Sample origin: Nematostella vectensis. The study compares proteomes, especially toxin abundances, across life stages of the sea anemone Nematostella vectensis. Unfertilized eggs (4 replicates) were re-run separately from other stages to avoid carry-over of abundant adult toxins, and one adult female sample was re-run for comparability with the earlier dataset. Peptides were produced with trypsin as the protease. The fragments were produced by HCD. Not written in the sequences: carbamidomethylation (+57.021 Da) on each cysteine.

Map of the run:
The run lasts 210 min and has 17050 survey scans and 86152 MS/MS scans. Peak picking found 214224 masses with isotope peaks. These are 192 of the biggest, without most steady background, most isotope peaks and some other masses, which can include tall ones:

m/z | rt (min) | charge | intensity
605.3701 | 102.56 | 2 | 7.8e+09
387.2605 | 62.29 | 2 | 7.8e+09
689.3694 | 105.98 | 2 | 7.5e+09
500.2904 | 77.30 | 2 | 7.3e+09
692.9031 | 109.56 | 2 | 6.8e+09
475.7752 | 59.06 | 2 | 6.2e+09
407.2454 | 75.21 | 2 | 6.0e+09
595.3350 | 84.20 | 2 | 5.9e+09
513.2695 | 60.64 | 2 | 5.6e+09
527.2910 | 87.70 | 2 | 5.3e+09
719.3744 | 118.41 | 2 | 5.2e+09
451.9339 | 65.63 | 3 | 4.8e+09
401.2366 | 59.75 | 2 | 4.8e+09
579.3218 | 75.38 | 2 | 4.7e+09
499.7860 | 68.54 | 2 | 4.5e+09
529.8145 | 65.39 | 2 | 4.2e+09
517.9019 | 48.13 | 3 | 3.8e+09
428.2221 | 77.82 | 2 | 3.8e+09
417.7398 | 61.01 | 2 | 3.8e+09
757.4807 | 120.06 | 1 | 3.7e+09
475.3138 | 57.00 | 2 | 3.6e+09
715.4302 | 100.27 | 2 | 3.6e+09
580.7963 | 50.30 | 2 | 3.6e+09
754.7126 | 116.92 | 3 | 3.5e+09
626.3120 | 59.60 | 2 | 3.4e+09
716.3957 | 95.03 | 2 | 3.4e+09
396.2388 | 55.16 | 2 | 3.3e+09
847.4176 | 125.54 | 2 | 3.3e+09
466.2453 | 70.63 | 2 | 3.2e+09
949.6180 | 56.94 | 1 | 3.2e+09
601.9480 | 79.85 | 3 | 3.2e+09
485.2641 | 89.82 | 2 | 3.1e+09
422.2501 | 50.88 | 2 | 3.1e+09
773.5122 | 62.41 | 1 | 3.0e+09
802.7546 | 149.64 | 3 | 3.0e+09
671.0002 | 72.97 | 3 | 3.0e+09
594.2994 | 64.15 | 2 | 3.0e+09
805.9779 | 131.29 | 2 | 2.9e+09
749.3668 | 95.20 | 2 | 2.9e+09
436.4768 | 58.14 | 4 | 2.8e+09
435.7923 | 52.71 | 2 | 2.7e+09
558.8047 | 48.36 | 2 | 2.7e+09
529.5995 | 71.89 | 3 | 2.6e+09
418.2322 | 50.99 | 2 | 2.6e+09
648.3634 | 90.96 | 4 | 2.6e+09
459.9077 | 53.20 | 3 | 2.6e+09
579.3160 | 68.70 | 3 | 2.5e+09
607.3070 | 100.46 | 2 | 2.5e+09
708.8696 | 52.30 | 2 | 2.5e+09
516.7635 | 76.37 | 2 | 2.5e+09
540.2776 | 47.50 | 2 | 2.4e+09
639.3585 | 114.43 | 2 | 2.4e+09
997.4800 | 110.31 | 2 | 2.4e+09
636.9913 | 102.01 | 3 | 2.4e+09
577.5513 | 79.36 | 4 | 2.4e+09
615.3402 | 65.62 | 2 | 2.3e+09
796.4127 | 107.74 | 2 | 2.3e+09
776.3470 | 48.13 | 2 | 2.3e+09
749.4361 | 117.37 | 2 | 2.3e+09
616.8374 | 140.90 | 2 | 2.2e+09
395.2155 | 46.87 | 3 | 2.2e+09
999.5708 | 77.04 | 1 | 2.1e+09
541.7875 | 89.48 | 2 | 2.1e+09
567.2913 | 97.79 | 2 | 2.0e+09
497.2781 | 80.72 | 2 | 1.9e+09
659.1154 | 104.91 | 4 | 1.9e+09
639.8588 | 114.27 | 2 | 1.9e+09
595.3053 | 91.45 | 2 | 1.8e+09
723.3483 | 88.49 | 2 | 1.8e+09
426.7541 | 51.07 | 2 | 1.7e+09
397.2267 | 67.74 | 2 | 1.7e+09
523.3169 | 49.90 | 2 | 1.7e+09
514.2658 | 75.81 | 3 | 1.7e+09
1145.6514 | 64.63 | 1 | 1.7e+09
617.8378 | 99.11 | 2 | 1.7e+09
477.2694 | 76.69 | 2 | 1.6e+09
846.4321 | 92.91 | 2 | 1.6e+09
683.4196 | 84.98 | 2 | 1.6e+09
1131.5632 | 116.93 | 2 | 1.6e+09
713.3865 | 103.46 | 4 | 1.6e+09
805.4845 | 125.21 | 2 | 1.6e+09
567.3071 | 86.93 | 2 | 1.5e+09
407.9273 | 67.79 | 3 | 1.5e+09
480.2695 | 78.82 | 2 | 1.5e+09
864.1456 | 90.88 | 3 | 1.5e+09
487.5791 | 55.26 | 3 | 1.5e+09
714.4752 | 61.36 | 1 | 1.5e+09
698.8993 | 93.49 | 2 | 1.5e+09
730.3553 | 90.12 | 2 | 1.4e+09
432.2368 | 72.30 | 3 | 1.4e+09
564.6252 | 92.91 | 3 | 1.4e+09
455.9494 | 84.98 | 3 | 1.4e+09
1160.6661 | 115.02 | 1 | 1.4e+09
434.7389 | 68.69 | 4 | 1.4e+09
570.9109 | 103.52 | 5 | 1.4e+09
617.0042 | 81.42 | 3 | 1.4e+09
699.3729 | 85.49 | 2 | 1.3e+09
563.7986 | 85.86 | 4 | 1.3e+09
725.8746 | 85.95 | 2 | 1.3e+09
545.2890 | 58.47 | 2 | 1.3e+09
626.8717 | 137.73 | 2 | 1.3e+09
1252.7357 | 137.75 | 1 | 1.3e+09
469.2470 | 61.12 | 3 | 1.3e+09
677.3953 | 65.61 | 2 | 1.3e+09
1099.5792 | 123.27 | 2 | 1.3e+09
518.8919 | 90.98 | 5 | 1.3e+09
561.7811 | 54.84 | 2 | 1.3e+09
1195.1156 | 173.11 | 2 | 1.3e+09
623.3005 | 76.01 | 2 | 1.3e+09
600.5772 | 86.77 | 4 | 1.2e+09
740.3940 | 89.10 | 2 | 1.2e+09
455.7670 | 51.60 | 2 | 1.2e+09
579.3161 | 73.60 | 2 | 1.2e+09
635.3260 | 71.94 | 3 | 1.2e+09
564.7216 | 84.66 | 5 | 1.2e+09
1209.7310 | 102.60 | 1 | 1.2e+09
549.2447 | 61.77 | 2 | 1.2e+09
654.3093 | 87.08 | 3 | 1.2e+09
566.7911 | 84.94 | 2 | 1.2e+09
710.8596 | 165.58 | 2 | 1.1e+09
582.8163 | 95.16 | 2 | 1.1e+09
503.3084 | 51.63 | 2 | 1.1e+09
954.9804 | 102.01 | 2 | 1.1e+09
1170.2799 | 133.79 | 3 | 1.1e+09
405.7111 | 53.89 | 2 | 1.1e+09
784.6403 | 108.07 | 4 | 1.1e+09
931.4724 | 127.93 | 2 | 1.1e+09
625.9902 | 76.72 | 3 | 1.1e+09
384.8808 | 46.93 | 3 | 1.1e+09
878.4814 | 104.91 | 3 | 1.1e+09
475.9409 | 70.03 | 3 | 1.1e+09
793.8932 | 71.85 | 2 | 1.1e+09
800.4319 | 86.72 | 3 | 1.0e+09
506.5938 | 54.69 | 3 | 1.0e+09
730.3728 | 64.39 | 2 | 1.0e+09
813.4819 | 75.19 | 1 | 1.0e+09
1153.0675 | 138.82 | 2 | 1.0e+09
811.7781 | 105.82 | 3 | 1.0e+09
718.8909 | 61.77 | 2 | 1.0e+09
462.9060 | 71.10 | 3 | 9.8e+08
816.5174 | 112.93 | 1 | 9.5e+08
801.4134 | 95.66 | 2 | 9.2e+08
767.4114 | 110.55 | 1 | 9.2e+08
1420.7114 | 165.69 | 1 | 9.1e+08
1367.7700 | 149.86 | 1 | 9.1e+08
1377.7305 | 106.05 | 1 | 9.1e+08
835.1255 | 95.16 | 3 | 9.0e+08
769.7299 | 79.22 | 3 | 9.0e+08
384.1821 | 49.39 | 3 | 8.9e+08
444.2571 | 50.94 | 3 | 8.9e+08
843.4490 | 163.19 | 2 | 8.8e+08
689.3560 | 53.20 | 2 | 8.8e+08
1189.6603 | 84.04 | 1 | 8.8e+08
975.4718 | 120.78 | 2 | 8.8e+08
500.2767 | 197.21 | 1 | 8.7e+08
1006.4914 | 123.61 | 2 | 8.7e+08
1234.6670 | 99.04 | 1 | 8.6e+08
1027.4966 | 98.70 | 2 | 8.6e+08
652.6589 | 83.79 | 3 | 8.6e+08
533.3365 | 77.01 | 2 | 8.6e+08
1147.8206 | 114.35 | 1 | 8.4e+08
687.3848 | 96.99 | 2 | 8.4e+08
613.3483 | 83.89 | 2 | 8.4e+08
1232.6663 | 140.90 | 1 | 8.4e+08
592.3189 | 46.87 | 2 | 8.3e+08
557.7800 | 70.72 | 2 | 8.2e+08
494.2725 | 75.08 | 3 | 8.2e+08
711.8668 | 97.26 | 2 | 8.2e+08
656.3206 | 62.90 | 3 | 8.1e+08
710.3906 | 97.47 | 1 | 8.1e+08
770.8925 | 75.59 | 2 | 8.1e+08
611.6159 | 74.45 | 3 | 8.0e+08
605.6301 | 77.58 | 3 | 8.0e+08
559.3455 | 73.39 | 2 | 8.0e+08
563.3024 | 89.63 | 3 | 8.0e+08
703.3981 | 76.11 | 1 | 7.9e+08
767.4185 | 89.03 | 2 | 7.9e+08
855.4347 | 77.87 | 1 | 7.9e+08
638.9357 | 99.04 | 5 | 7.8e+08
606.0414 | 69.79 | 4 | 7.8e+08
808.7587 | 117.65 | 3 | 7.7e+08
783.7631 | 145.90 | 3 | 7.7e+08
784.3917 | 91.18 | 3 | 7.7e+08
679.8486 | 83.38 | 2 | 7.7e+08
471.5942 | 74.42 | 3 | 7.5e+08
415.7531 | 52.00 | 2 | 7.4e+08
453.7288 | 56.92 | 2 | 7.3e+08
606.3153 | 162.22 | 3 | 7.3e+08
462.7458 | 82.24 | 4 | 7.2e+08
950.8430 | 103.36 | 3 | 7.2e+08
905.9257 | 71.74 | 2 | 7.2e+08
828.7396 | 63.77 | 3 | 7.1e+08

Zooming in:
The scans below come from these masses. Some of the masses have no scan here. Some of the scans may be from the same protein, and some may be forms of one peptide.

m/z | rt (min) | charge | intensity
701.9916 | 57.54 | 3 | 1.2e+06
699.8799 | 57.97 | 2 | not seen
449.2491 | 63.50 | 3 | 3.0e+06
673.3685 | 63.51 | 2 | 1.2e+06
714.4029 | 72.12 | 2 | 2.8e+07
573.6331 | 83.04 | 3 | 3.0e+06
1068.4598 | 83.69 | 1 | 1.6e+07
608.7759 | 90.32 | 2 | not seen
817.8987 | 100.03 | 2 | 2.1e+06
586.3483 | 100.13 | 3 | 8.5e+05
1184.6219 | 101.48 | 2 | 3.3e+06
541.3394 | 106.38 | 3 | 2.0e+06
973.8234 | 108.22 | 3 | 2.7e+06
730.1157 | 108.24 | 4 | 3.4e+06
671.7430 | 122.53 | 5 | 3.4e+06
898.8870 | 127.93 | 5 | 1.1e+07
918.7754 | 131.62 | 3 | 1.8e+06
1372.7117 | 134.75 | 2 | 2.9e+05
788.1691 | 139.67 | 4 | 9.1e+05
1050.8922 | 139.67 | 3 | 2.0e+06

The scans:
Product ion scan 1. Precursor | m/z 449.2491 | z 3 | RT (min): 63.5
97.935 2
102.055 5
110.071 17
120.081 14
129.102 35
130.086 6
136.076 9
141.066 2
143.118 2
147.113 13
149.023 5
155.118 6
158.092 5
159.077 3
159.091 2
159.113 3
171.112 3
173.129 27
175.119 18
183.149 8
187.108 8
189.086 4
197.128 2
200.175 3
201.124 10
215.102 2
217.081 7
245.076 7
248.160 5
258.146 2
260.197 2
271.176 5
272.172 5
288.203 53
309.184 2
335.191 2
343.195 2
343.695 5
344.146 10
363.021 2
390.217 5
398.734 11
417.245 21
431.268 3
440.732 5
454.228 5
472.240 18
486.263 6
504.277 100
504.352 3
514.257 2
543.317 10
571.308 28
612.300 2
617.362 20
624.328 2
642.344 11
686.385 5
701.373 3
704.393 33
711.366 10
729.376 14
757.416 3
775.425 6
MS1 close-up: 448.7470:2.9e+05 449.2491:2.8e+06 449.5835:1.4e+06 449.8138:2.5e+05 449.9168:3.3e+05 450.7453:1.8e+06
Potential peptides:
1. KVDEVASLSEIR: high
Interpreted peaks:
97.935 2 none
102.055 5 E immonium
110.071 17 none
120.081 14 none
129.102 35 none
130.086 6 none
136.076 9 none
141.066 2 int(AS-H2O)
143.118 2 int(VA-CO)
147.113 13 none
149.023 5 none
155.118 6 none
158.092 5 y1-NH3
159.077 3 int(AS)
159.091 2 none
159.113 3 none
171.112 3 int(VA)
173.129 27 int(SL-CO)
175.119 18 y1
183.149 8 none
187.108 8 int(VD-CO)
189.086 4 int(SE-CO)
197.128 2 none
200.175 3 a2
201.124 10 int(SL)
215.102 2 int(VD)
217.081 7 int(SE)
245.076 7 int(DE)
248.160 5 none
258.146 2 int(VAS)
260.197 2 none
271.176 5 y2-NH3
272.172 5 none
288.203 53 y2
309.184 2 y5^2
335.191 2 none
343.195 2 b3
343.695 5 y6-H2O^2
344.146 10 int(VDE)
363.021 2 none
390.217 5 none
398.734 11 none
417.245 21 y3
431.268 3 none
440.732 5 none
454.228 5 b4-H2O
472.240 18 b4
486.263 6 y4-H2O
504.277 100 y4
504.352 3 none
514.257 2 none
543.317 10 none
571.308 28 b5
612.300 2 none
617.362 20 y5
624.328 2 b6-H2O
642.344 11 b6
686.385 5 y6-H2O
701.373 3 none
704.393 33 y6
711.366 10 b7-H2O
729.376 14 b7
757.416 3 y7-H2O
775.425 6 y7

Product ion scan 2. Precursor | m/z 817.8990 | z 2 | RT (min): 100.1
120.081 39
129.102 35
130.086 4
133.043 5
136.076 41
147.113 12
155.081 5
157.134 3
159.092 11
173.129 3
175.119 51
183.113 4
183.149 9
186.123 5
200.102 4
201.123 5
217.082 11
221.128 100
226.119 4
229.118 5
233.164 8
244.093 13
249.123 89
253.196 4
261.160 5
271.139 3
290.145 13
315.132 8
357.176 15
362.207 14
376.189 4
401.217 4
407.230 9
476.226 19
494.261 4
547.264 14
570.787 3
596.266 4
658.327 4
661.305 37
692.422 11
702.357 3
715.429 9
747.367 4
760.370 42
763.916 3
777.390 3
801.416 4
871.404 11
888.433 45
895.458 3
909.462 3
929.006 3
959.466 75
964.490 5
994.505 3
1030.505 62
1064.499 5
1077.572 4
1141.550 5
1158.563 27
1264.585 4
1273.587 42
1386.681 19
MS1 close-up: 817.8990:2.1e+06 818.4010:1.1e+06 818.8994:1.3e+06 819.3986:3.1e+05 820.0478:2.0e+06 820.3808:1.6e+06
Potential peptides:
1. TFLDQAAQVNAWDR: high
Interpreted peaks:
120.081 39 F immonium
129.102 35 none
130.086 4 none
133.043 5 none
136.076 41 none
147.113 12 none
155.081 5 none
157.134 3 none
159.092 11 W immonium
173.129 3 none
175.119 51 y1
183.113 4 none
183.149 9 none
186.123 5 none
200.102 4 int(QA)
201.123 5 int(LD-CO)
217.082 11 none
221.128 100 a2
226.119 4 none
229.118 5 int(LD)
233.164 8 int(FL-CO)
244.093 13 int(DQ)
249.123 89 b2
253.196 4 none
261.160 5 int(FL)
271.139 3 int(QAA)
290.145 13 y2
315.132 8 int(DQA)
357.176 15 int(LDQ)
362.207 14 b3
376.189 4 int(FLD)
401.217 4 none
407.230 9 none
476.226 19 y3
494.261 4 none
547.264 14 y4
570.787 3 none
596.266 4 none
658.327 4 none
661.305 37 y5
692.422 11 none
702.357 3 none
715.429 9 none
747.367 4 b7
760.370 42 y6
763.916 3 none
777.390 3 none
801.416 4 none
871.404 11 y7-NH3
888.433 45 y7
895.458 3 none
909.462 3 none
929.006 3 none
959.466 75 y8
964.490 5 none
994.505 3 none
1030.505 62 y9
1064.499 5 none
1077.572 4 none
1141.550 5 none
1158.563 27 y10
1264.585 4 none
1273.587 42 y11
1386.681 19 y12

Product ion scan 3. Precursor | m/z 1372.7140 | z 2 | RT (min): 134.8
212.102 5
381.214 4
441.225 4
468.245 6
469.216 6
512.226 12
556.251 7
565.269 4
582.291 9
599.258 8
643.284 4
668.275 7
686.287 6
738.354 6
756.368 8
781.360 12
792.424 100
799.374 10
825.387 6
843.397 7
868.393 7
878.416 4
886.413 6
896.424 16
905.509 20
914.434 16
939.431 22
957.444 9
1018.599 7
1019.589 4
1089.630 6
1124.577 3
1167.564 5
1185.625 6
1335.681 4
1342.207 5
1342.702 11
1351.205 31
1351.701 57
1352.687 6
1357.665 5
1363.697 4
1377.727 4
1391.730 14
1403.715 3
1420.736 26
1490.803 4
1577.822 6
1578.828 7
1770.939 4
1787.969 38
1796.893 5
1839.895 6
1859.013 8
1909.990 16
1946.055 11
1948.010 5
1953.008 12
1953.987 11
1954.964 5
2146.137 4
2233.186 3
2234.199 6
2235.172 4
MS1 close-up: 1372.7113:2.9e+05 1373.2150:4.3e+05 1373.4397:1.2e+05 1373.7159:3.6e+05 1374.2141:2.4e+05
Potential peptides:
1. (+43.01)-PAYHSSLSAPLSVGNMALLPLNSSFK: fairly high
Interpreted peaks:
212.102 5 b2
381.214 4 y3
441.225 4 none
468.245 6 y4
469.216 6 none
512.226 12 b4
556.251 7 none
565.269 4 y5-NH3
582.291 9 y5
599.258 8 b5
643.284 4 none
668.275 7 b6-H2O
686.287 6 b6
738.354 6 none
756.368 8 none
781.360 12 b7-H2O
792.424 100 y7
799.374 10 b7
825.387 6 none
843.397 7 none
868.393 7 b8-H2O
878.416 4 none
886.413 6 b8
896.424 16 none
905.509 20 y8
914.434 16 none
939.431 22 b9-H2O
957.444 9 b9
1018.599 7 y9
1019.589 4 none
1089.630 6 y10
1124.577 3 none
1167.564 5 b11
1185.625 6 y23^2
1335.681 4 b13-H2O
1342.207 5 none
1342.702 11 none
1351.205 31 none
1351.701 57 none
1352.687 6 none
1357.665 5 none
1363.697 4 precursor-H2O^2
1377.727 4 none
1391.730 14 y13
1403.715 3 none
1420.736 26 none
1490.803 4 y14
1577.822 6 y15
1578.828 7 y15 iso1
1770.939 4 y17-NH3
1787.969 38 y17
1796.893 5 none
1839.895 6 b18
1859.013 8 y18
1909.990 16 none
1946.055 11 y19
1948.010 5 none
1953.008 12 b19
1953.987 11 none
1954.964 5 none
2146.137 4 y21
2233.186 3 y22
2234.199 6 y22 iso1
2235.172 4 none

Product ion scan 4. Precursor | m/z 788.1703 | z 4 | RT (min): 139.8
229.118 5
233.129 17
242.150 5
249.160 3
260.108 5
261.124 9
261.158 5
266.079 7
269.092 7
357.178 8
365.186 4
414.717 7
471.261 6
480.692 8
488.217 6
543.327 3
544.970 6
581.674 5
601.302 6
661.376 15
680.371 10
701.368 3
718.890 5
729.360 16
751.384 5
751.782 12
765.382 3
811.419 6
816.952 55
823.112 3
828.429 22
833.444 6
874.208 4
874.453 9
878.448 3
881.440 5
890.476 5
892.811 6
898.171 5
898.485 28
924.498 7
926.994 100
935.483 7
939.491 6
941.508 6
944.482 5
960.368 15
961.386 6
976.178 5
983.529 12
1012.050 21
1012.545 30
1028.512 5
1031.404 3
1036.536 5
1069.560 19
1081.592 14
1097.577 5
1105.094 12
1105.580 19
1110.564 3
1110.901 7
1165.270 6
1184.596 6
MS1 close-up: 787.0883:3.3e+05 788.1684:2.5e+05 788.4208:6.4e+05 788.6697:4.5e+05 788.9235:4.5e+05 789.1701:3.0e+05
Potential peptides:
1. MQEVLQVLADGIGYPVDQIRPWPLQQR: high
Interpreted peaks:
229.118 5 int(EV)
233.129 17 int(YP-CO)
242.150 5 int(LQ)
249.160 3 none
260.108 5 b2
261.124 9 int(YP)
261.158 5 none
266.079 7 none
269.092 7 none
357.178 8 int(QEV)
365.186 4 none
414.717 7 none
471.261 6 none
480.692 8 none
488.217 6 b4
543.327 3 none
544.970 6 y13^3
581.674 5 none
601.302 6 b5
661.376 15 y10^2
680.371 10 none
701.368 3 a6
718.890 5 y11^2
729.360 16 b6
751.384 5 none
751.782 12 none
765.382 3 none
811.419 6 none
816.952 55 y13^2
823.112 3 none
828.429 22 b7
833.444 6 none
874.208 4 none
874.453 9 none
878.448 3 none
881.440 5 none
890.476 5 none
892.811 6 none
898.171 5 none
898.485 28 y14^2
924.498 7 y7
926.994 100 y15^2
935.483 7 none
939.491 6 none
941.508 6 b8
944.482 5 none
960.368 15 none
961.386 6 none
976.178 5 none
983.529 12 y16^2
1012.050 21 y17^2
1012.545 30 b9
1028.512 5 none
1031.404 3 none
1036.536 5 none
1069.560 19 y18^2
1081.592 14 none
1097.577 5 none
1105.094 12 none
1105.580 19 none
1110.564 3 none
1110.901 7 none
1165.270 6 none
1184.596 6 b11

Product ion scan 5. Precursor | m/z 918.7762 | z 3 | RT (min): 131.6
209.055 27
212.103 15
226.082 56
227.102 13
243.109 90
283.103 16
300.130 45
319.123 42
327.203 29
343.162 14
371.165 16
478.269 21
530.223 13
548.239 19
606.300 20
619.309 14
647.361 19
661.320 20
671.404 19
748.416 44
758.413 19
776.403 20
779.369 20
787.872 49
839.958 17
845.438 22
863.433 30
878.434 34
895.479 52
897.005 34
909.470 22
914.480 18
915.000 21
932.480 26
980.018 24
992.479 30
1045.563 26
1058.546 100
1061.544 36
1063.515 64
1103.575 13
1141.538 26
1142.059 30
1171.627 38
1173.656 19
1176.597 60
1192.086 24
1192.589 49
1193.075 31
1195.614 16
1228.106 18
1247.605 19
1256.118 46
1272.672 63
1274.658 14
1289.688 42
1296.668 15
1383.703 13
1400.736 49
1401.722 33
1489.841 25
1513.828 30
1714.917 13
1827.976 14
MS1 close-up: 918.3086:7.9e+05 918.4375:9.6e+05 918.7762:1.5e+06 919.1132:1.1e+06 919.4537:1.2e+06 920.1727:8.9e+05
Potential peptides:
1. NQGATCYMNSLLQTLYFTCALRK with an M+1 precursor: high
Interpreted peaks:
209.055 27 none
212.103 15 none
226.082 56 b2-NH3
227.102 13 none
243.109 90 b2
283.103 16 b3-NH3
300.130 45 b3
319.123 42 none
327.203 29 none
343.162 14 none
371.165 16 b4
478.269 21 none
530.223 13 none
548.239 19 none
606.300 20 none
619.309 14 none
647.361 19 y5
661.320 20 none
671.404 19 none
748.416 44 y6
758.413 19 none
776.403 20 none
779.369 20 none
787.872 49 none
839.958 17 none
845.438 22 none
863.433 30 none
878.434 34 none
895.479 52 y7
897.005 34 none
909.470 22 none
914.480 18 y15^2
915.000 21 none
932.480 26 none
980.018 24 y16^2
992.479 30 none
1045.563 26 none
1058.546 100 y8
1061.544 36 y17^2
1063.515 64 none
1103.575 13 none
1141.538 26 none
1142.059 30 none
1171.627 38 y9
1173.656 19 none
1176.597 60 none
1192.086 24 y19^2
1192.589 49 y19^2 iso1
1193.075 31 none
1195.614 16 none
1228.106 18 none
1247.605 19 y21-NH3^2
1256.118 46 y21^2
1272.672 63 y10
1274.658 14 none
1289.688 42 none
1296.668 15 none
1383.703 13 y11-NH3
1400.736 49 y11
1401.722 33 none
1489.841 25 none
1513.828 30 y12
1714.917 13 none
1827.976 14 y15

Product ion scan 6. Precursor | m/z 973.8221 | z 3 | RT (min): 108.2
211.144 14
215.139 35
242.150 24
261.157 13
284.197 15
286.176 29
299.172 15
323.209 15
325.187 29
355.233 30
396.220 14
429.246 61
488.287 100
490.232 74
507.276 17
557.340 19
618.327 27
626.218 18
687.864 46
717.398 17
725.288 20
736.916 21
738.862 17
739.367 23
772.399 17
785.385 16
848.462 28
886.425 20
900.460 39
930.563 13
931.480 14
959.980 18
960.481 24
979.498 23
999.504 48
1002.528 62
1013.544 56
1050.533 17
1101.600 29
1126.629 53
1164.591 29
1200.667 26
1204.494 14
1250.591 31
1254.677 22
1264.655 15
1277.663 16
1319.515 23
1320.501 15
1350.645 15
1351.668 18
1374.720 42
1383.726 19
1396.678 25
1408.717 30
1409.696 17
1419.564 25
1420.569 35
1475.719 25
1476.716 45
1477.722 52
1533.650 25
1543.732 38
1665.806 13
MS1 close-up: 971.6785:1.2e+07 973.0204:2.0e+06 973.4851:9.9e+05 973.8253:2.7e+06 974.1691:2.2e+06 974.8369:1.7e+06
Potential peptides:
1. TLAMANFHLPGDAGFPLNAMYQKPANK with an M+2 precursor: high
Interpreted peaks:
211.144 14 none
215.139 35 b2
242.150 24 none
261.157 13 y2
284.197 15 none
286.176 29 b3
299.172 15 int(LNA)
323.209 15 none
325.187 29 int(PLN)
355.233 30 none
396.220 14 none
429.246 61 y4
488.287 100 none
490.232 74 none
507.276 17 none
557.340 19 y5
618.327 27 none
626.218 18 none
687.864 46 y12^2
717.398 17 none
725.288 20 none
736.916 21 none
738.862 17 none
739.367 23 none
772.399 17 none
785.385 16 none
848.462 28 y7
886.425 20 b8
900.460 39 none
930.563 13 none
931.480 14 none
959.980 18 y18^2
960.481 24 y18^2 iso1
979.498 23 y8
999.504 48 b9
1002.528 62 none
1013.544 56 none
1050.533 17 y9
1101.600 29 none
1126.629 53 none
1164.591 29 y10
1200.667 26 none
1204.494 14 none
1250.591 31 b12-H2O
1254.677 22 none
1264.655 15 none
1277.663 16 y11
1319.515 23 none
1320.501 15 none
1350.645 15 none
1351.668 18 none
1374.720 42 y12
1383.726 19 none
1396.678 25 b14
1408.717 30 y26^2
1409.696 17 none
1419.564 25 none
1420.569 35 none
1475.719 25 none
1476.716 45 none
1477.722 52 none
1533.650 25 none
1543.732 38 b15
1665.806 13 none

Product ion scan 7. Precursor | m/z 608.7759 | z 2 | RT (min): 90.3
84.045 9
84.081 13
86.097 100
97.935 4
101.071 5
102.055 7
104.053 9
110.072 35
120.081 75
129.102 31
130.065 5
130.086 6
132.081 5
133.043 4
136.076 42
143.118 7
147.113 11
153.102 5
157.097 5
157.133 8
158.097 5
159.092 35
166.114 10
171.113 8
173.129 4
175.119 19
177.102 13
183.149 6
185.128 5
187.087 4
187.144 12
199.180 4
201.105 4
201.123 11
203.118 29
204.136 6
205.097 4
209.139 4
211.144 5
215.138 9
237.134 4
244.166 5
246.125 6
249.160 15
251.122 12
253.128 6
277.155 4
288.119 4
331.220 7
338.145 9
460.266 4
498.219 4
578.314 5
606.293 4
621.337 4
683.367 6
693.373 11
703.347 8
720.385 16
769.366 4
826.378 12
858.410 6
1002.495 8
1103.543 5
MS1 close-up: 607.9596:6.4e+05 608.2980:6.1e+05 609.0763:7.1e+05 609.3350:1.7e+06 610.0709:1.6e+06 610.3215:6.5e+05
Potential peptides:
1. GFWGYECIGK: high
Interpreted peaks:
84.045 9 E-H2O immonium
84.081 13 K-NH3 immonium
86.097 100 L/I immonium
97.935 4 none
101.071 5 none
102.055 7 E immonium
104.053 9 none
110.072 35 none
120.081 75 F immonium
129.102 31 y1-H2O
130.065 5 none
130.086 6 y1-NH3
132.081 5 none
133.043 4 C(cam) immonium
136.076 42 Y immonium
143.118 7 int(IG-CO)
147.113 11 y1
153.102 5 none
157.097 5 none
157.133 8 none
158.097 5 none
159.092 35 W immonium
166.114 10 none
171.113 8 int(IG)
173.129 4 none
175.119 19 none
177.102 13 a2
183.149 6 none
185.128 5 none
187.087 4 b2-H2O
187.144 12 none
199.180 4 none
201.105 4 none
201.123 11 none
203.118 29 none
204.136 6 y2
205.097 4 b2
209.139 4 none
211.144 5 none
215.138 9 none
237.134 4 none
244.166 5 none
246.125 6 none
249.160 15 none
251.122 12 none
253.128 6 none
277.155 4 none
288.119 4 none
331.220 7 none
338.145 9 none
460.266 4 none
498.219 4 y8-NH3^2
578.314 5 none
606.293 4 y5
621.337 4 none
683.367 6 none
693.373 11 none
703.347 8 none
720.385 16 none
769.366 4 y6
826.378 12 y7
858.410 6 none
1002.495 8 none
1103.543 5 none

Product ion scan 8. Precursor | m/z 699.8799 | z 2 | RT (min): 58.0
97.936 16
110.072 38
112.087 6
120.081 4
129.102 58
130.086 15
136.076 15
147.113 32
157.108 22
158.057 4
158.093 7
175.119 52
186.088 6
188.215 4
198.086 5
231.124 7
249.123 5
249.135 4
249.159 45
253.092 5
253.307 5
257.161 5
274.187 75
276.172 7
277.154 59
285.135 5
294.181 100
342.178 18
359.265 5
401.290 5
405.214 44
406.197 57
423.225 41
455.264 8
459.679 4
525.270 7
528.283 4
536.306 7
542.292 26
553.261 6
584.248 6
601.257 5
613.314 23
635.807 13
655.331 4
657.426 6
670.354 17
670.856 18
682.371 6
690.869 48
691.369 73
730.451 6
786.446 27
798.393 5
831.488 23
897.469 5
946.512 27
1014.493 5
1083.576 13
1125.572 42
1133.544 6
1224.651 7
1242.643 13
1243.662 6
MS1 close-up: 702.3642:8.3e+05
Potential peptides:
1. RPMIDGQVVEVR: high
Interpreted peaks:
97.936 16 none
110.072 38 none
112.087 6 R-NH3 immonium
120.081 4 none
129.102 58 none
130.086 15 none
136.076 15 none
147.113 32 none
157.108 22 y1-H2O
158.057 4 none
158.093 7 y1-NH3
175.119 52 y1
186.088 6 none
188.215 4 none
198.086 5 none
231.124 7 none
249.123 5 none
249.135 4 none
249.159 45 none
253.092 5 none
253.307 5 none
257.161 5 y2-NH3
274.187 75 y2
276.172 7 none
277.154 59 none
285.135 5 none
294.181 100 none
342.178 18 none
359.265 5 none
401.290 5 none
405.214 44 none
406.197 57 none
423.225 41 none
455.264 8 none
459.679 4 none
525.270 7 none
528.283 4 none
536.306 7 none
542.292 26 none
553.261 6 none
584.248 6 none
601.257 5 none
613.314 23 b5
635.807 13 none
655.331 4 none
657.426 6 none
670.354 17 none
670.856 18 none
682.371 6 none
690.869 48 precursor-H2O^2
691.369 73 precursor-NH3^2
730.451 6 none
786.446 27 y7
798.393 5 b7
831.488 23 none
897.469 5 b8
946.512 27 none
1014.493 5 none
1083.576 13 none
1125.572 42 b10
1133.544 6 none
1224.651 7 b11
1242.643 13 y11
1243.662 6 none

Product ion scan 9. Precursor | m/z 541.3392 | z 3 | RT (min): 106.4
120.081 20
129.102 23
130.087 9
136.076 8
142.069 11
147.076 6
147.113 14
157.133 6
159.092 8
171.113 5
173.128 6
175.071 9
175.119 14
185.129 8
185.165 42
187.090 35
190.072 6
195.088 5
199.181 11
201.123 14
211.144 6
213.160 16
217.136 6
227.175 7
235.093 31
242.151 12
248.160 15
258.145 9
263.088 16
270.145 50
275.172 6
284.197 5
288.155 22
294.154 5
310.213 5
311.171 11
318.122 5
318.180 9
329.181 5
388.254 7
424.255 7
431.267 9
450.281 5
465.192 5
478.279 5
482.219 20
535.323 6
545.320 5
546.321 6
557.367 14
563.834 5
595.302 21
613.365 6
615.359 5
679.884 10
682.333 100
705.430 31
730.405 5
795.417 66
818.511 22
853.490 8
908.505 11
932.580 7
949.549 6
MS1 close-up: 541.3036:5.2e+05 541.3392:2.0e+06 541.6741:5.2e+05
Potential peptides:
1. VLALVGHLYVPLVTK: high
Interpreted peaks:
120.081 20 none
129.102 23 y1-H2O
130.087 9 y1-NH3
136.076 8 Y immonium
142.069 11 none
147.076 6 none
147.113 14 y1
157.133 6 none
159.092 8 none
171.113 5 none
173.128 6 none
175.071 9 none
175.119 14 none
185.129 8 none
185.165 42 a2
187.090 35 none
190.072 6 none
195.088 5 none
199.181 11 none
201.123 14 none
211.144 6 none
213.160 16 b2
217.136 6 none
227.175 7 none
235.093 31 none
242.151 12 none
248.160 15 y2
258.145 9 none
263.088 16 none
270.145 50 none
275.172 6 none
284.197 5 b3
288.155 22 none
294.154 5 none
310.213 5 none
311.171 11 none
318.122 5 none
318.180 9 none
329.181 5 none
388.254 7 none
424.255 7 none
431.267 9 none
450.281 5 none
465.192 5 none
478.279 5 none
482.219 20 none
535.323 6 y9^2
545.320 5 none
546.321 6 none
557.367 14 y5
563.834 5 y10^2
595.302 21 none
613.365 6 y11^2
615.359 5 none
679.884 10 none
682.333 100 none
705.430 31 y13^2
730.405 5 none
795.417 66 none
818.511 22 none
853.490 8 none
908.505 11 none
932.580 7 y8
949.549 6 none

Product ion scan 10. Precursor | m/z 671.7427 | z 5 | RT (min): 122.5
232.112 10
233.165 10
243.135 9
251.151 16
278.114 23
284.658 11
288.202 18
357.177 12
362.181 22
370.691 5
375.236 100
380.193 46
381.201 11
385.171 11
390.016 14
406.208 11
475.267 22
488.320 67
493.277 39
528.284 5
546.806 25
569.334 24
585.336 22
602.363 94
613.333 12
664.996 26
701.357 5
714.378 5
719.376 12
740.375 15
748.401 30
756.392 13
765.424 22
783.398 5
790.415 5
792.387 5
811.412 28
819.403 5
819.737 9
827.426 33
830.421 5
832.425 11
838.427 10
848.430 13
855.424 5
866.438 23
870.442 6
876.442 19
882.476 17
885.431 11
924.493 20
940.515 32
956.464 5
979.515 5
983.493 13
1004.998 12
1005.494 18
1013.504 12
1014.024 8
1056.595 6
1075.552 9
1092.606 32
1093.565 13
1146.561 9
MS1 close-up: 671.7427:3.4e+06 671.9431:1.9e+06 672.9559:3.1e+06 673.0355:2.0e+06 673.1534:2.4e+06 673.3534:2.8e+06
Potential peptides:
1. ELHLPEFLNIEKDVTDDKAYSMYNLSLR with an M+1 precursor: high
Interpreted peaks:
232.112 10 none
233.165 10 none
243.135 9 b2
251.151 16 int(LH)
278.114 23 int(YN)
284.658 11 none
288.202 18 y2
357.177 12 int(NIE)
362.181 22 b3-H2O
370.691 5 none
375.236 100 y3
380.193 46 b3
381.201 11 none
385.171 11 none
390.016 14 none
406.208 11 none
475.267 22 b4-H2O
488.320 67 y4
493.277 39 b4
528.284 5 none
546.806 25 none
569.334 24 none
585.336 22 y5-NH3
602.363 94 y5
613.333 12 none
664.996 26 none
701.357 5 b6-H2O
714.378 5 int(PEFLNI)
719.376 12 b6
740.375 15 none
748.401 30 y6-NH3
756.392 13 none
765.424 22 y6
783.398 5 none
790.415 5 none
792.387 5 y20^3
811.412 28 none
819.403 5 none
819.737 9 none
827.426 33 none
830.421 5 none
832.425 11 none
838.427 10 none
848.430 13 b7-H2O
855.424 5 none
866.438 23 b7
870.442 6 none
876.442 19 none
882.476 17 none
885.431 11 none
924.493 20 none
940.515 32 none
956.464 5 none
979.515 5 b8
983.493 13 y8
1004.998 12 b17^2
1005.494 18 b17^2 iso1
1013.504 12 none
1014.024 8 none
1056.595 6 none
1075.552 9 y27^3
1092.606 32 none
1093.565 13 b9
1146.561 9 y9

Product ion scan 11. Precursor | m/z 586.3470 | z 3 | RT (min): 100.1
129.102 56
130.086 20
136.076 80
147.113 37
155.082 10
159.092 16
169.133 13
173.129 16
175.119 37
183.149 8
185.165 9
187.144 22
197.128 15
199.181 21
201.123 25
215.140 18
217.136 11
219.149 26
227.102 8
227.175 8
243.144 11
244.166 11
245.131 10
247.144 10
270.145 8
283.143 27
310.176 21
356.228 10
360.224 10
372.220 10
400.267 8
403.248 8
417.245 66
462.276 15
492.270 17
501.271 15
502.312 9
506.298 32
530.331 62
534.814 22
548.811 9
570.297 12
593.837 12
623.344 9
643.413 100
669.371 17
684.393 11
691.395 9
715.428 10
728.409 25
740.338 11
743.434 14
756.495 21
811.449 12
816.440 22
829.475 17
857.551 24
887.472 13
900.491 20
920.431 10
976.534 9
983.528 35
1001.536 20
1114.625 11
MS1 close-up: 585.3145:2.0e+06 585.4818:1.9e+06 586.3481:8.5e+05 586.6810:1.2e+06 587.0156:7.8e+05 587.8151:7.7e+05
Potential peptides:
1. VFRVPETATILLGGGVK: high
Interpreted peaks:
129.102 56 y1-H2O
130.086 20 y1-NH3
136.076 80 none
147.113 37 y1
155.082 10 none
159.092 16 none
169.133 13 int(VP-CO)
173.129 16 none
175.119 37 none
183.149 8 none
185.165 9 none
187.144 22 int(TI-CO)
197.128 15 int(VP)
199.181 21 int(IL-CO)
201.123 25 none
215.140 18 int(TI)
217.136 11 none
219.149 26 a2
227.102 8 int(PE)
227.175 8 int(IL)
243.144 11 b4-NH3^2
244.166 11 none
245.131 10 none
247.144 10 b2
270.145 8 none
283.143 27 none
310.176 21 none
356.228 10 none
360.224 10 y4
372.220 10 none
400.267 8 none
403.248 8 b3
417.245 66 y5
462.276 15 none
492.270 17 b9-H2O^2
501.271 15 b9^2
502.312 9 b4
506.298 32 none
530.331 62 y6
534.814 22 none
548.811 9 b10-H2O^2
570.297 12 none
593.837 12 none
623.344 9 none
643.413 100 y7
669.371 17 none
684.393 11 none
691.395 9 none
715.428 10 none
728.409 25 b6
740.338 11 none
743.434 14 none
756.495 21 y8
811.449 12 b7-H2O
816.440 22 none
829.475 17 y16^2
857.551 24 y9
887.472 13 none
900.491 20 b8
920.431 10 none
976.534 9 none
983.528 35 b9-H2O
1001.536 20 b9
1114.625 11 b10

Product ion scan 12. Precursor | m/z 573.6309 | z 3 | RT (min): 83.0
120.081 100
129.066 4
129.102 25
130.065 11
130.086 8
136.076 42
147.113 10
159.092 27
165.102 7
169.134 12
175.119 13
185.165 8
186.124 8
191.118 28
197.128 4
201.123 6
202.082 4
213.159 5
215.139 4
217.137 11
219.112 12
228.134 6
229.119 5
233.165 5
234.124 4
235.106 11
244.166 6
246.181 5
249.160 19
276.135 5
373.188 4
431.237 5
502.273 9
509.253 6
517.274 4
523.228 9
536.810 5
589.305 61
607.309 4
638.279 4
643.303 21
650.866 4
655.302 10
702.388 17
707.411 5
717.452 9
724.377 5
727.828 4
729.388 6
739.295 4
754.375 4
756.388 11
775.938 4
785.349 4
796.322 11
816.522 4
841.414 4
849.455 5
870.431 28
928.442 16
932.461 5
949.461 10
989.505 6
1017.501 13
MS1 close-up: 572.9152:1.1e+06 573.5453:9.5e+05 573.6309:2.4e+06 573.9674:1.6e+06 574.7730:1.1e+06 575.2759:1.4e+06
Potential peptides:
1. RLDEELNFISAQQR: high
Interpreted peaks:
120.081 100 F immonium
129.066 4 none
129.102 25 none
130.065 11 none
130.086 8 none
136.076 42 none
147.113 10 none
159.092 27 none
165.102 7 none
169.134 12 none
175.119 13 y1
185.165 8 none
186.124 8 none
191.118 28 none
197.128 4 none
201.123 6 none
202.082 4 none
213.159 5 none
215.139 4 none
217.137 11 none
219.112 12 none
228.134 6 none
229.119 5 none
233.165 5 none
234.124 4 none
235.106 11 none
244.166 6 none
246.181 5 none
249.160 19 none
276.135 5 none
373.188 4 none
431.237 5 y3
502.273 9 y4
509.253 6 b8^2
517.274 4 none
523.228 9 none
536.810 5 none
589.305 61 y5
607.309 4 none
638.279 4 none
643.303 21 b5
650.866 4 none
655.302 10 none
702.388 17 y6
707.411 5 none
717.452 9 none
724.377 5 none
727.828 4 none
729.388 6 none
739.295 4 none
754.375 4 none
756.388 11 b6
775.938 4 none
785.349 4 none
796.322 11 none
816.522 4 none
841.414 4 none
849.455 5 y7
870.431 28 b7
928.442 16 none
932.461 5 none
949.461 10 none
989.505 6 a8
1017.501 13 b8

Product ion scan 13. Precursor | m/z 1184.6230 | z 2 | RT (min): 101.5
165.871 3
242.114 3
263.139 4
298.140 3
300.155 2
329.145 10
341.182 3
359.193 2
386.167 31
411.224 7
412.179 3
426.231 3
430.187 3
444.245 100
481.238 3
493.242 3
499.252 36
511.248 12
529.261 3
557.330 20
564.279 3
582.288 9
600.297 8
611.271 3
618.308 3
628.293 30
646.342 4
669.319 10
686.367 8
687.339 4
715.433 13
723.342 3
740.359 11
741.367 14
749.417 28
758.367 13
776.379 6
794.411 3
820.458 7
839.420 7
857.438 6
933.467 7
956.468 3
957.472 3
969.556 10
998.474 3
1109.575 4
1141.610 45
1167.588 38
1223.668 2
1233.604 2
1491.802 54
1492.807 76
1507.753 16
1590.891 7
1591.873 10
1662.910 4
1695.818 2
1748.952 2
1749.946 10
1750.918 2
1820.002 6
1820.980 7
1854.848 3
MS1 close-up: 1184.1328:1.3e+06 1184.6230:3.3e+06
Potential peptides:
1. STASTVASAVPTALTSTAPQLTYK with an M+2 precursor: fairly high
Interpreted peaks:
165.871 3 none
242.114 3 b3-H2O
263.139 4 none
298.140 3 none
300.155 2 none
329.145 10 b4-H2O
341.182 3 none
359.193 2 int(ASTV)
386.167 31 none
411.224 7 y3
412.179 3 none
426.231 3 none
430.187 3 b5-H2O
444.245 100 none
481.238 3 none
493.242 3 none
499.252 36 none
511.248 12 none
529.261 3 b6-H2O
557.330 20 none
564.279 3 none
582.288 9 none
600.297 8 b7-H2O
611.271 3 none
618.308 3 b7
628.293 30 none
646.342 4 none
669.319 10 none
686.367 8 none
687.339 4 b8-H2O
715.433 13 none
723.342 3 none
740.359 11 none
741.367 14 none
749.417 28 y6
758.367 13 b9-H2O
776.379 6 b9
794.411 3 none
820.458 7 y7
839.420 7 none
857.438 6 b10-H2O
933.467 7 none
956.468 3 none
957.472 3 none
969.556 10 none
998.474 3 none
1109.575 4 y10
1141.610 45 none
1167.588 38 none
1223.668 2 none
1233.604 2 none
1491.802 54 y14
1492.807 76 y14 iso1
1507.753 16 none
1590.891 7 y15
1591.873 10 none
1662.910 4 none
1695.818 2 none
1748.952 2 y17
1749.946 10 y17 iso1
1750.918 2 none
1820.002 6 y18
1820.980 7 none
1854.848 3 none

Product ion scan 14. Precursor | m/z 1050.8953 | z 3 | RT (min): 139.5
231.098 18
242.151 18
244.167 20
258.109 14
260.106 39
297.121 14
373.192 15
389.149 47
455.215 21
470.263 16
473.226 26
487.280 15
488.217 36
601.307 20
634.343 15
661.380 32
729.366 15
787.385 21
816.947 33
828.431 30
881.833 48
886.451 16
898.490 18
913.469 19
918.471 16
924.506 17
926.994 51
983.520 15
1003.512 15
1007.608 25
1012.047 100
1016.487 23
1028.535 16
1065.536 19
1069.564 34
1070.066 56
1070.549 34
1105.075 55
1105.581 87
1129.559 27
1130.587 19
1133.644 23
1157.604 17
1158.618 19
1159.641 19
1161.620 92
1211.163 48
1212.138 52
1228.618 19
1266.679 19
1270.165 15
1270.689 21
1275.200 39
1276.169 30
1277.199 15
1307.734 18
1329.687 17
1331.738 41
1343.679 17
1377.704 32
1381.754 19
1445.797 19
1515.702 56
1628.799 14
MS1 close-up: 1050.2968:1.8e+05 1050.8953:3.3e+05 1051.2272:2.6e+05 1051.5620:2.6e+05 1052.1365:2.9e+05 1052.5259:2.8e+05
Potential peptides:
1. MQEVLQVLADGIGYPVDQIRPWPLQQR with an M+1 precursor: high
Interpreted peaks:
231.098 18 none
242.151 18 int(LQ)
244.167 20 none
258.109 14 int(QE)
260.106 39 b2
297.121 14 none
373.192 15 none
389.149 47 b3
455.215 21 none
470.263 16 int(QEVL)
473.226 26 none
487.280 15 none
488.217 36 b4
601.307 20 b5
634.343 15 none
661.380 32 y10^2
729.366 15 b6
787.385 21 none
816.947 33 y13^2
828.431 30 b7
881.833 48 none
886.451 16 none
898.490 18 y14^2
913.469 19 none
918.471 16 y15-NH3^2
924.506 17 y7
926.994 51 y15^2
983.520 15 y16^2
1003.512 15 none
1007.608 25 none
1012.047 100 y17^2
1016.487 23 none
1028.535 16 none
1065.536 19 none
1069.564 34 y18^2
1070.066 56 y18^2 iso1
1070.549 34 none
1105.075 55 y19^2
1105.581 87 y19^2 iso1
1129.559 27 none
1130.587 19 none
1133.644 23 none
1157.604 17 none
1158.618 19 none
1159.641 19 none
1161.620 92 y20^2
1211.163 48 y21^2
1212.138 52 none
1228.618 19 none
1266.679 19 y22-NH3^2
1270.165 15 none
1270.689 21 none
1275.200 39 y22^2
1276.169 30 none
1277.199 15 none
1307.734 18 none
1329.687 17 none
1331.738 41 y23^2
1343.679 17 none
1377.704 32 none
1381.754 19 none
1445.797 19 y25^2
1515.702 56 none
1628.799 14 none

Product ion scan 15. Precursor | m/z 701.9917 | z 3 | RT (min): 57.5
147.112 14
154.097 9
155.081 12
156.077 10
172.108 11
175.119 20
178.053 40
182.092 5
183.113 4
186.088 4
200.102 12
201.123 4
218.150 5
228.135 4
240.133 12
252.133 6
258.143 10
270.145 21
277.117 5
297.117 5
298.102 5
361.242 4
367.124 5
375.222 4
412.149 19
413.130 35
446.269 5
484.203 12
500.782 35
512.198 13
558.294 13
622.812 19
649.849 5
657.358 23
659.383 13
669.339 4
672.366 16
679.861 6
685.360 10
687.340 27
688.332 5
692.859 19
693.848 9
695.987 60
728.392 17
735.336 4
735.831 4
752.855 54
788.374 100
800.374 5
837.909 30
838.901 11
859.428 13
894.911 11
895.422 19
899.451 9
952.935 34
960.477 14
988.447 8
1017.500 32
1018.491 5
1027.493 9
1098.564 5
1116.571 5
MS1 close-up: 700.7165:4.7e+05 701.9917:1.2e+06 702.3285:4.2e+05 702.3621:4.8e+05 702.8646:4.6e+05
Potential peptides:
1. QADDVAMEEDTARPEGTIR: high
Interpreted peaks:
147.112 14 none
154.097 9 none
155.081 12 none
156.077 10 none
172.108 11 a2
175.119 20 y1
178.053 40 none
182.092 5 b2-H2O
183.113 4 none
186.088 4 none
200.102 12 b2
201.123 4 none
218.150 5 none
228.135 4 none
240.133 12 none
252.133 6 none
258.143 10 none
270.145 21 none
277.117 5 none
297.117 5 b3-H2O
298.102 5 b3-NH3
361.242 4 none
367.124 5 none
375.222 4 none
412.149 19 b4-H2O
413.130 35 b4-NH3
446.269 5 y4
484.203 12 none
500.782 35 y9^2
512.198 13 b5-NH3
558.294 13 y10^2
622.812 19 y11^2
649.849 5 none
657.358 23 none
659.383 13 none
669.339 4 none
672.366 16 y6
679.861 6 none
685.360 10 none
687.340 27 y12^2
688.332 5 none
692.859 19 none
693.848 9 none
695.987 60 precursor-H2O^3
728.392 17 none
735.336 4 none
735.831 4 none
752.855 54 y13^2
788.374 100 y14^2
800.374 5 none
837.909 30 y15^2
838.901 11 none
859.428 13 none
894.911 11 none
895.422 19 y16^2
899.451 9 none
952.935 34 y17^2
960.477 14 none
988.447 8 y18^2
1017.500 32 none
1018.491 5 none
1027.493 9 none
1098.564 5 y10-NH3
1116.571 5 none
Likely co-fragmented peptide: VSTVGTMAPNVEAK, 2+, precursor 702.36. Ions: y1 147.112, y2 218.150, y6 657.358, y7 728.392, y8 859.428, y9 960.477, y10 1017.500, y11 1116.571

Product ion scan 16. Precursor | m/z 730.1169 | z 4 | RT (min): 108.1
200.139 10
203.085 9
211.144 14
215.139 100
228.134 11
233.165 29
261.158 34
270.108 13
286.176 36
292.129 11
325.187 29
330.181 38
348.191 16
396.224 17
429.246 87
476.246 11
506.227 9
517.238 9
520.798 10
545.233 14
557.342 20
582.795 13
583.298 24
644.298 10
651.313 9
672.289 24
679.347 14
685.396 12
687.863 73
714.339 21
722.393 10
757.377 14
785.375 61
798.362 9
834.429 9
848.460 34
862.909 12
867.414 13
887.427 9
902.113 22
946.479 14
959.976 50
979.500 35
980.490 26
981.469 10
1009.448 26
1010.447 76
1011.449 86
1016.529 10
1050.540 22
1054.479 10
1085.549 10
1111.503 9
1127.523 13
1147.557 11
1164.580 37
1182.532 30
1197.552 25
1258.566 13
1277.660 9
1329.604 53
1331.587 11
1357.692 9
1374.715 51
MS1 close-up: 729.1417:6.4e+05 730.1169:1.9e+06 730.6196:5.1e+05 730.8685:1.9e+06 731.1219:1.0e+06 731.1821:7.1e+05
Potential peptides:
1. TLAMANFHLPGDAGFPLNAMYQKPANK: high
Interpreted peaks:
200.139 10 int(LN-CO)
203.085 9 int(AM)
211.144 14 int(LP)
215.139 100 b2
228.134 11 int(LN)
233.165 29 none
261.158 34 y2
270.108 13 int(PGD)
286.176 36 b3
292.129 11 int(YQ)
325.187 29 int(PLN)
330.181 38 none
348.191 16 none
396.224 17 int(PLNA)
429.246 87 y4
476.246 11 none
506.227 9 none
517.238 9 none
520.798 10 none
545.233 14 int(PGDAGF)
557.342 20 y5
582.795 13 y10^2
583.298 24 none
644.298 10 none
651.313 9 none
672.289 24 none
679.347 14 y12-NH3^2
685.396 12 y6
687.863 73 y12^2
714.339 21 none
722.393 10 none
757.377 14 none
785.375 61 none
798.362 9 none
834.429 9 y23^3
848.460 34 y7
862.909 12 none
867.414 13 none
887.427 9 none
902.113 22 none
946.479 14 none
959.976 50 y18^2
979.500 35 y8
980.490 26 none
981.469 10 none
1009.448 26 none
1010.447 76 none
1011.449 86 none
1016.529 10 y19^2
1050.540 22 y9
1054.479 10 none
1085.549 10 none
1111.503 9 none
1127.523 13 none
1147.557 11 y10-NH3
1164.580 37 y10
1182.532 30 none
1197.552 25 none
1258.566 13 none
1277.660 9 y11
1329.604 53 none
1331.587 11 none
1357.692 9 y12-NH3
1374.715 51 y12

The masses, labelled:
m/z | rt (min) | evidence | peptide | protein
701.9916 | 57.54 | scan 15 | QADDVAMEEDTARPEGTIR | Ubiquitin carboxyl-terminal hydrolase 7 (A7SNG8)
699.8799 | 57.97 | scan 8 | RPMIDGQVVEVR | NadR/Ttd14 AAA domain-containing protein (A7SXK8)
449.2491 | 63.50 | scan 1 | KVDEVASLSEIR | Nucleoporin NSP1-like C-terminal domain-containing protein (A7SFN3)
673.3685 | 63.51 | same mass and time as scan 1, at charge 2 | KVDEVASLSEIR | Nucleoporin NSP1-like C-terminal domain-containing protein (A7SFN3)
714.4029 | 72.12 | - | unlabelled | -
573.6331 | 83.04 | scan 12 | RLDEELNFISAQQR | Nucleoporin NSP1-like C-terminal domain-containing protein (A7SFN3)
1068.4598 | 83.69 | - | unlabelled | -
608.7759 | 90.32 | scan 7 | GFWGYECIGK | Uncharacterized protein (A7SMW3)
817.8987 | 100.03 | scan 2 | TFLDQAAQVNAWDR | Nucleoporin NSP1-like C-terminal domain-containing protein (A7SFN3)
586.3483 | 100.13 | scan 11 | VFRVPETATILLGGGVK | NadR/Ttd14 AAA domain-containing protein (A7SXK8)
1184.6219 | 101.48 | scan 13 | STASTVASAVPTALTSTAPQLTYK with an M+2 precursor | Nucleoporin NSP1-like C-terminal domain-containing protein (A7SFN3)
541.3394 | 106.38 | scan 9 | VLALVGHLYVPLVTK | Ubiquitin carboxyl-terminal hydrolase 7 (A7SNG8)
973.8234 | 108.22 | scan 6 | TLAMANFHLPGDAGFPLNAMYQKPANK with an M+2 precursor | Actin-related protein 2/3 complex subunit 3 (A7SA67)
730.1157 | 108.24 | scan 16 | TLAMANFHLPGDAGFPLNAMYQKPANK | Actin-related protein 2/3 complex subunit 3 (A7SA67)
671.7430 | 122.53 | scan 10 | ELHLPEFLNIEKDVTDDKAYSMYNLSLR with an M+1 precursor | NadR/Ttd14 AAA domain-containing protein (A7SXK8)
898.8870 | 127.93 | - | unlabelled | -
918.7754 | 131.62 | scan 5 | NQGATCYMNSLLQTLYFTCALRK with an M+1 precursor | Ubiquitin carboxyl-terminal hydrolase 7 (A7SNG8)
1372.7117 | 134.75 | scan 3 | (+43.01)-PAYHSSLSAPLSVGNMALLPLNSSFK | Actin-related protein 2/3 complex subunit 3 (A7SA67)
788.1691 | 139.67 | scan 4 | MQEVLQVLADGIGYPVDQIRPWPLQQR | Ubiquitin carboxyl-terminal hydrolase 7 (A7SNG8)
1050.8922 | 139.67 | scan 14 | MQEVLQVLADGIGYPVDQIRPWPLQQR with an M+1 precursor | Ubiquitin carboxyl-terminal hydrolase 7 (A7SNG8)

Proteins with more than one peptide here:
- Scans 1, 2, 12 and 13: 4 peptides of Nucleoporin NSP1-like C-terminal domain-containing protein (NEMVEDRAFT_v1g233147, A7SFN3). These scans cover residues 277-300, 319-332, 357-370 and 469-480 of its 493 residues.
- Scans 3, 6 and 16: 2 peptides of Actin-related protein 2/3 complex subunit 3 (NEMVEDRAFT_v1g235176, A7SA67). These scans cover residues 2-27 and 95-121 of its 176 residues.
- Scans 4, 5, 9, 14 and 15: 4 peptides of Ubiquitin carboxyl-terminal hydrolase 7 (NEMVEDRAFT_v1g172482, A7SNG8). These scans cover residues 36-54, 201-223, 584-610 and 677-691 of its 1082 residues.
- Scans 8, 10 and 11: 3 peptides of NadR/Ttd14 AAA domain-containing protein (NEMVEDRAFT_v1g194572, A7SXK8). These scans cover residues 45-61, 282-293 and 358-385 of its 389 residues.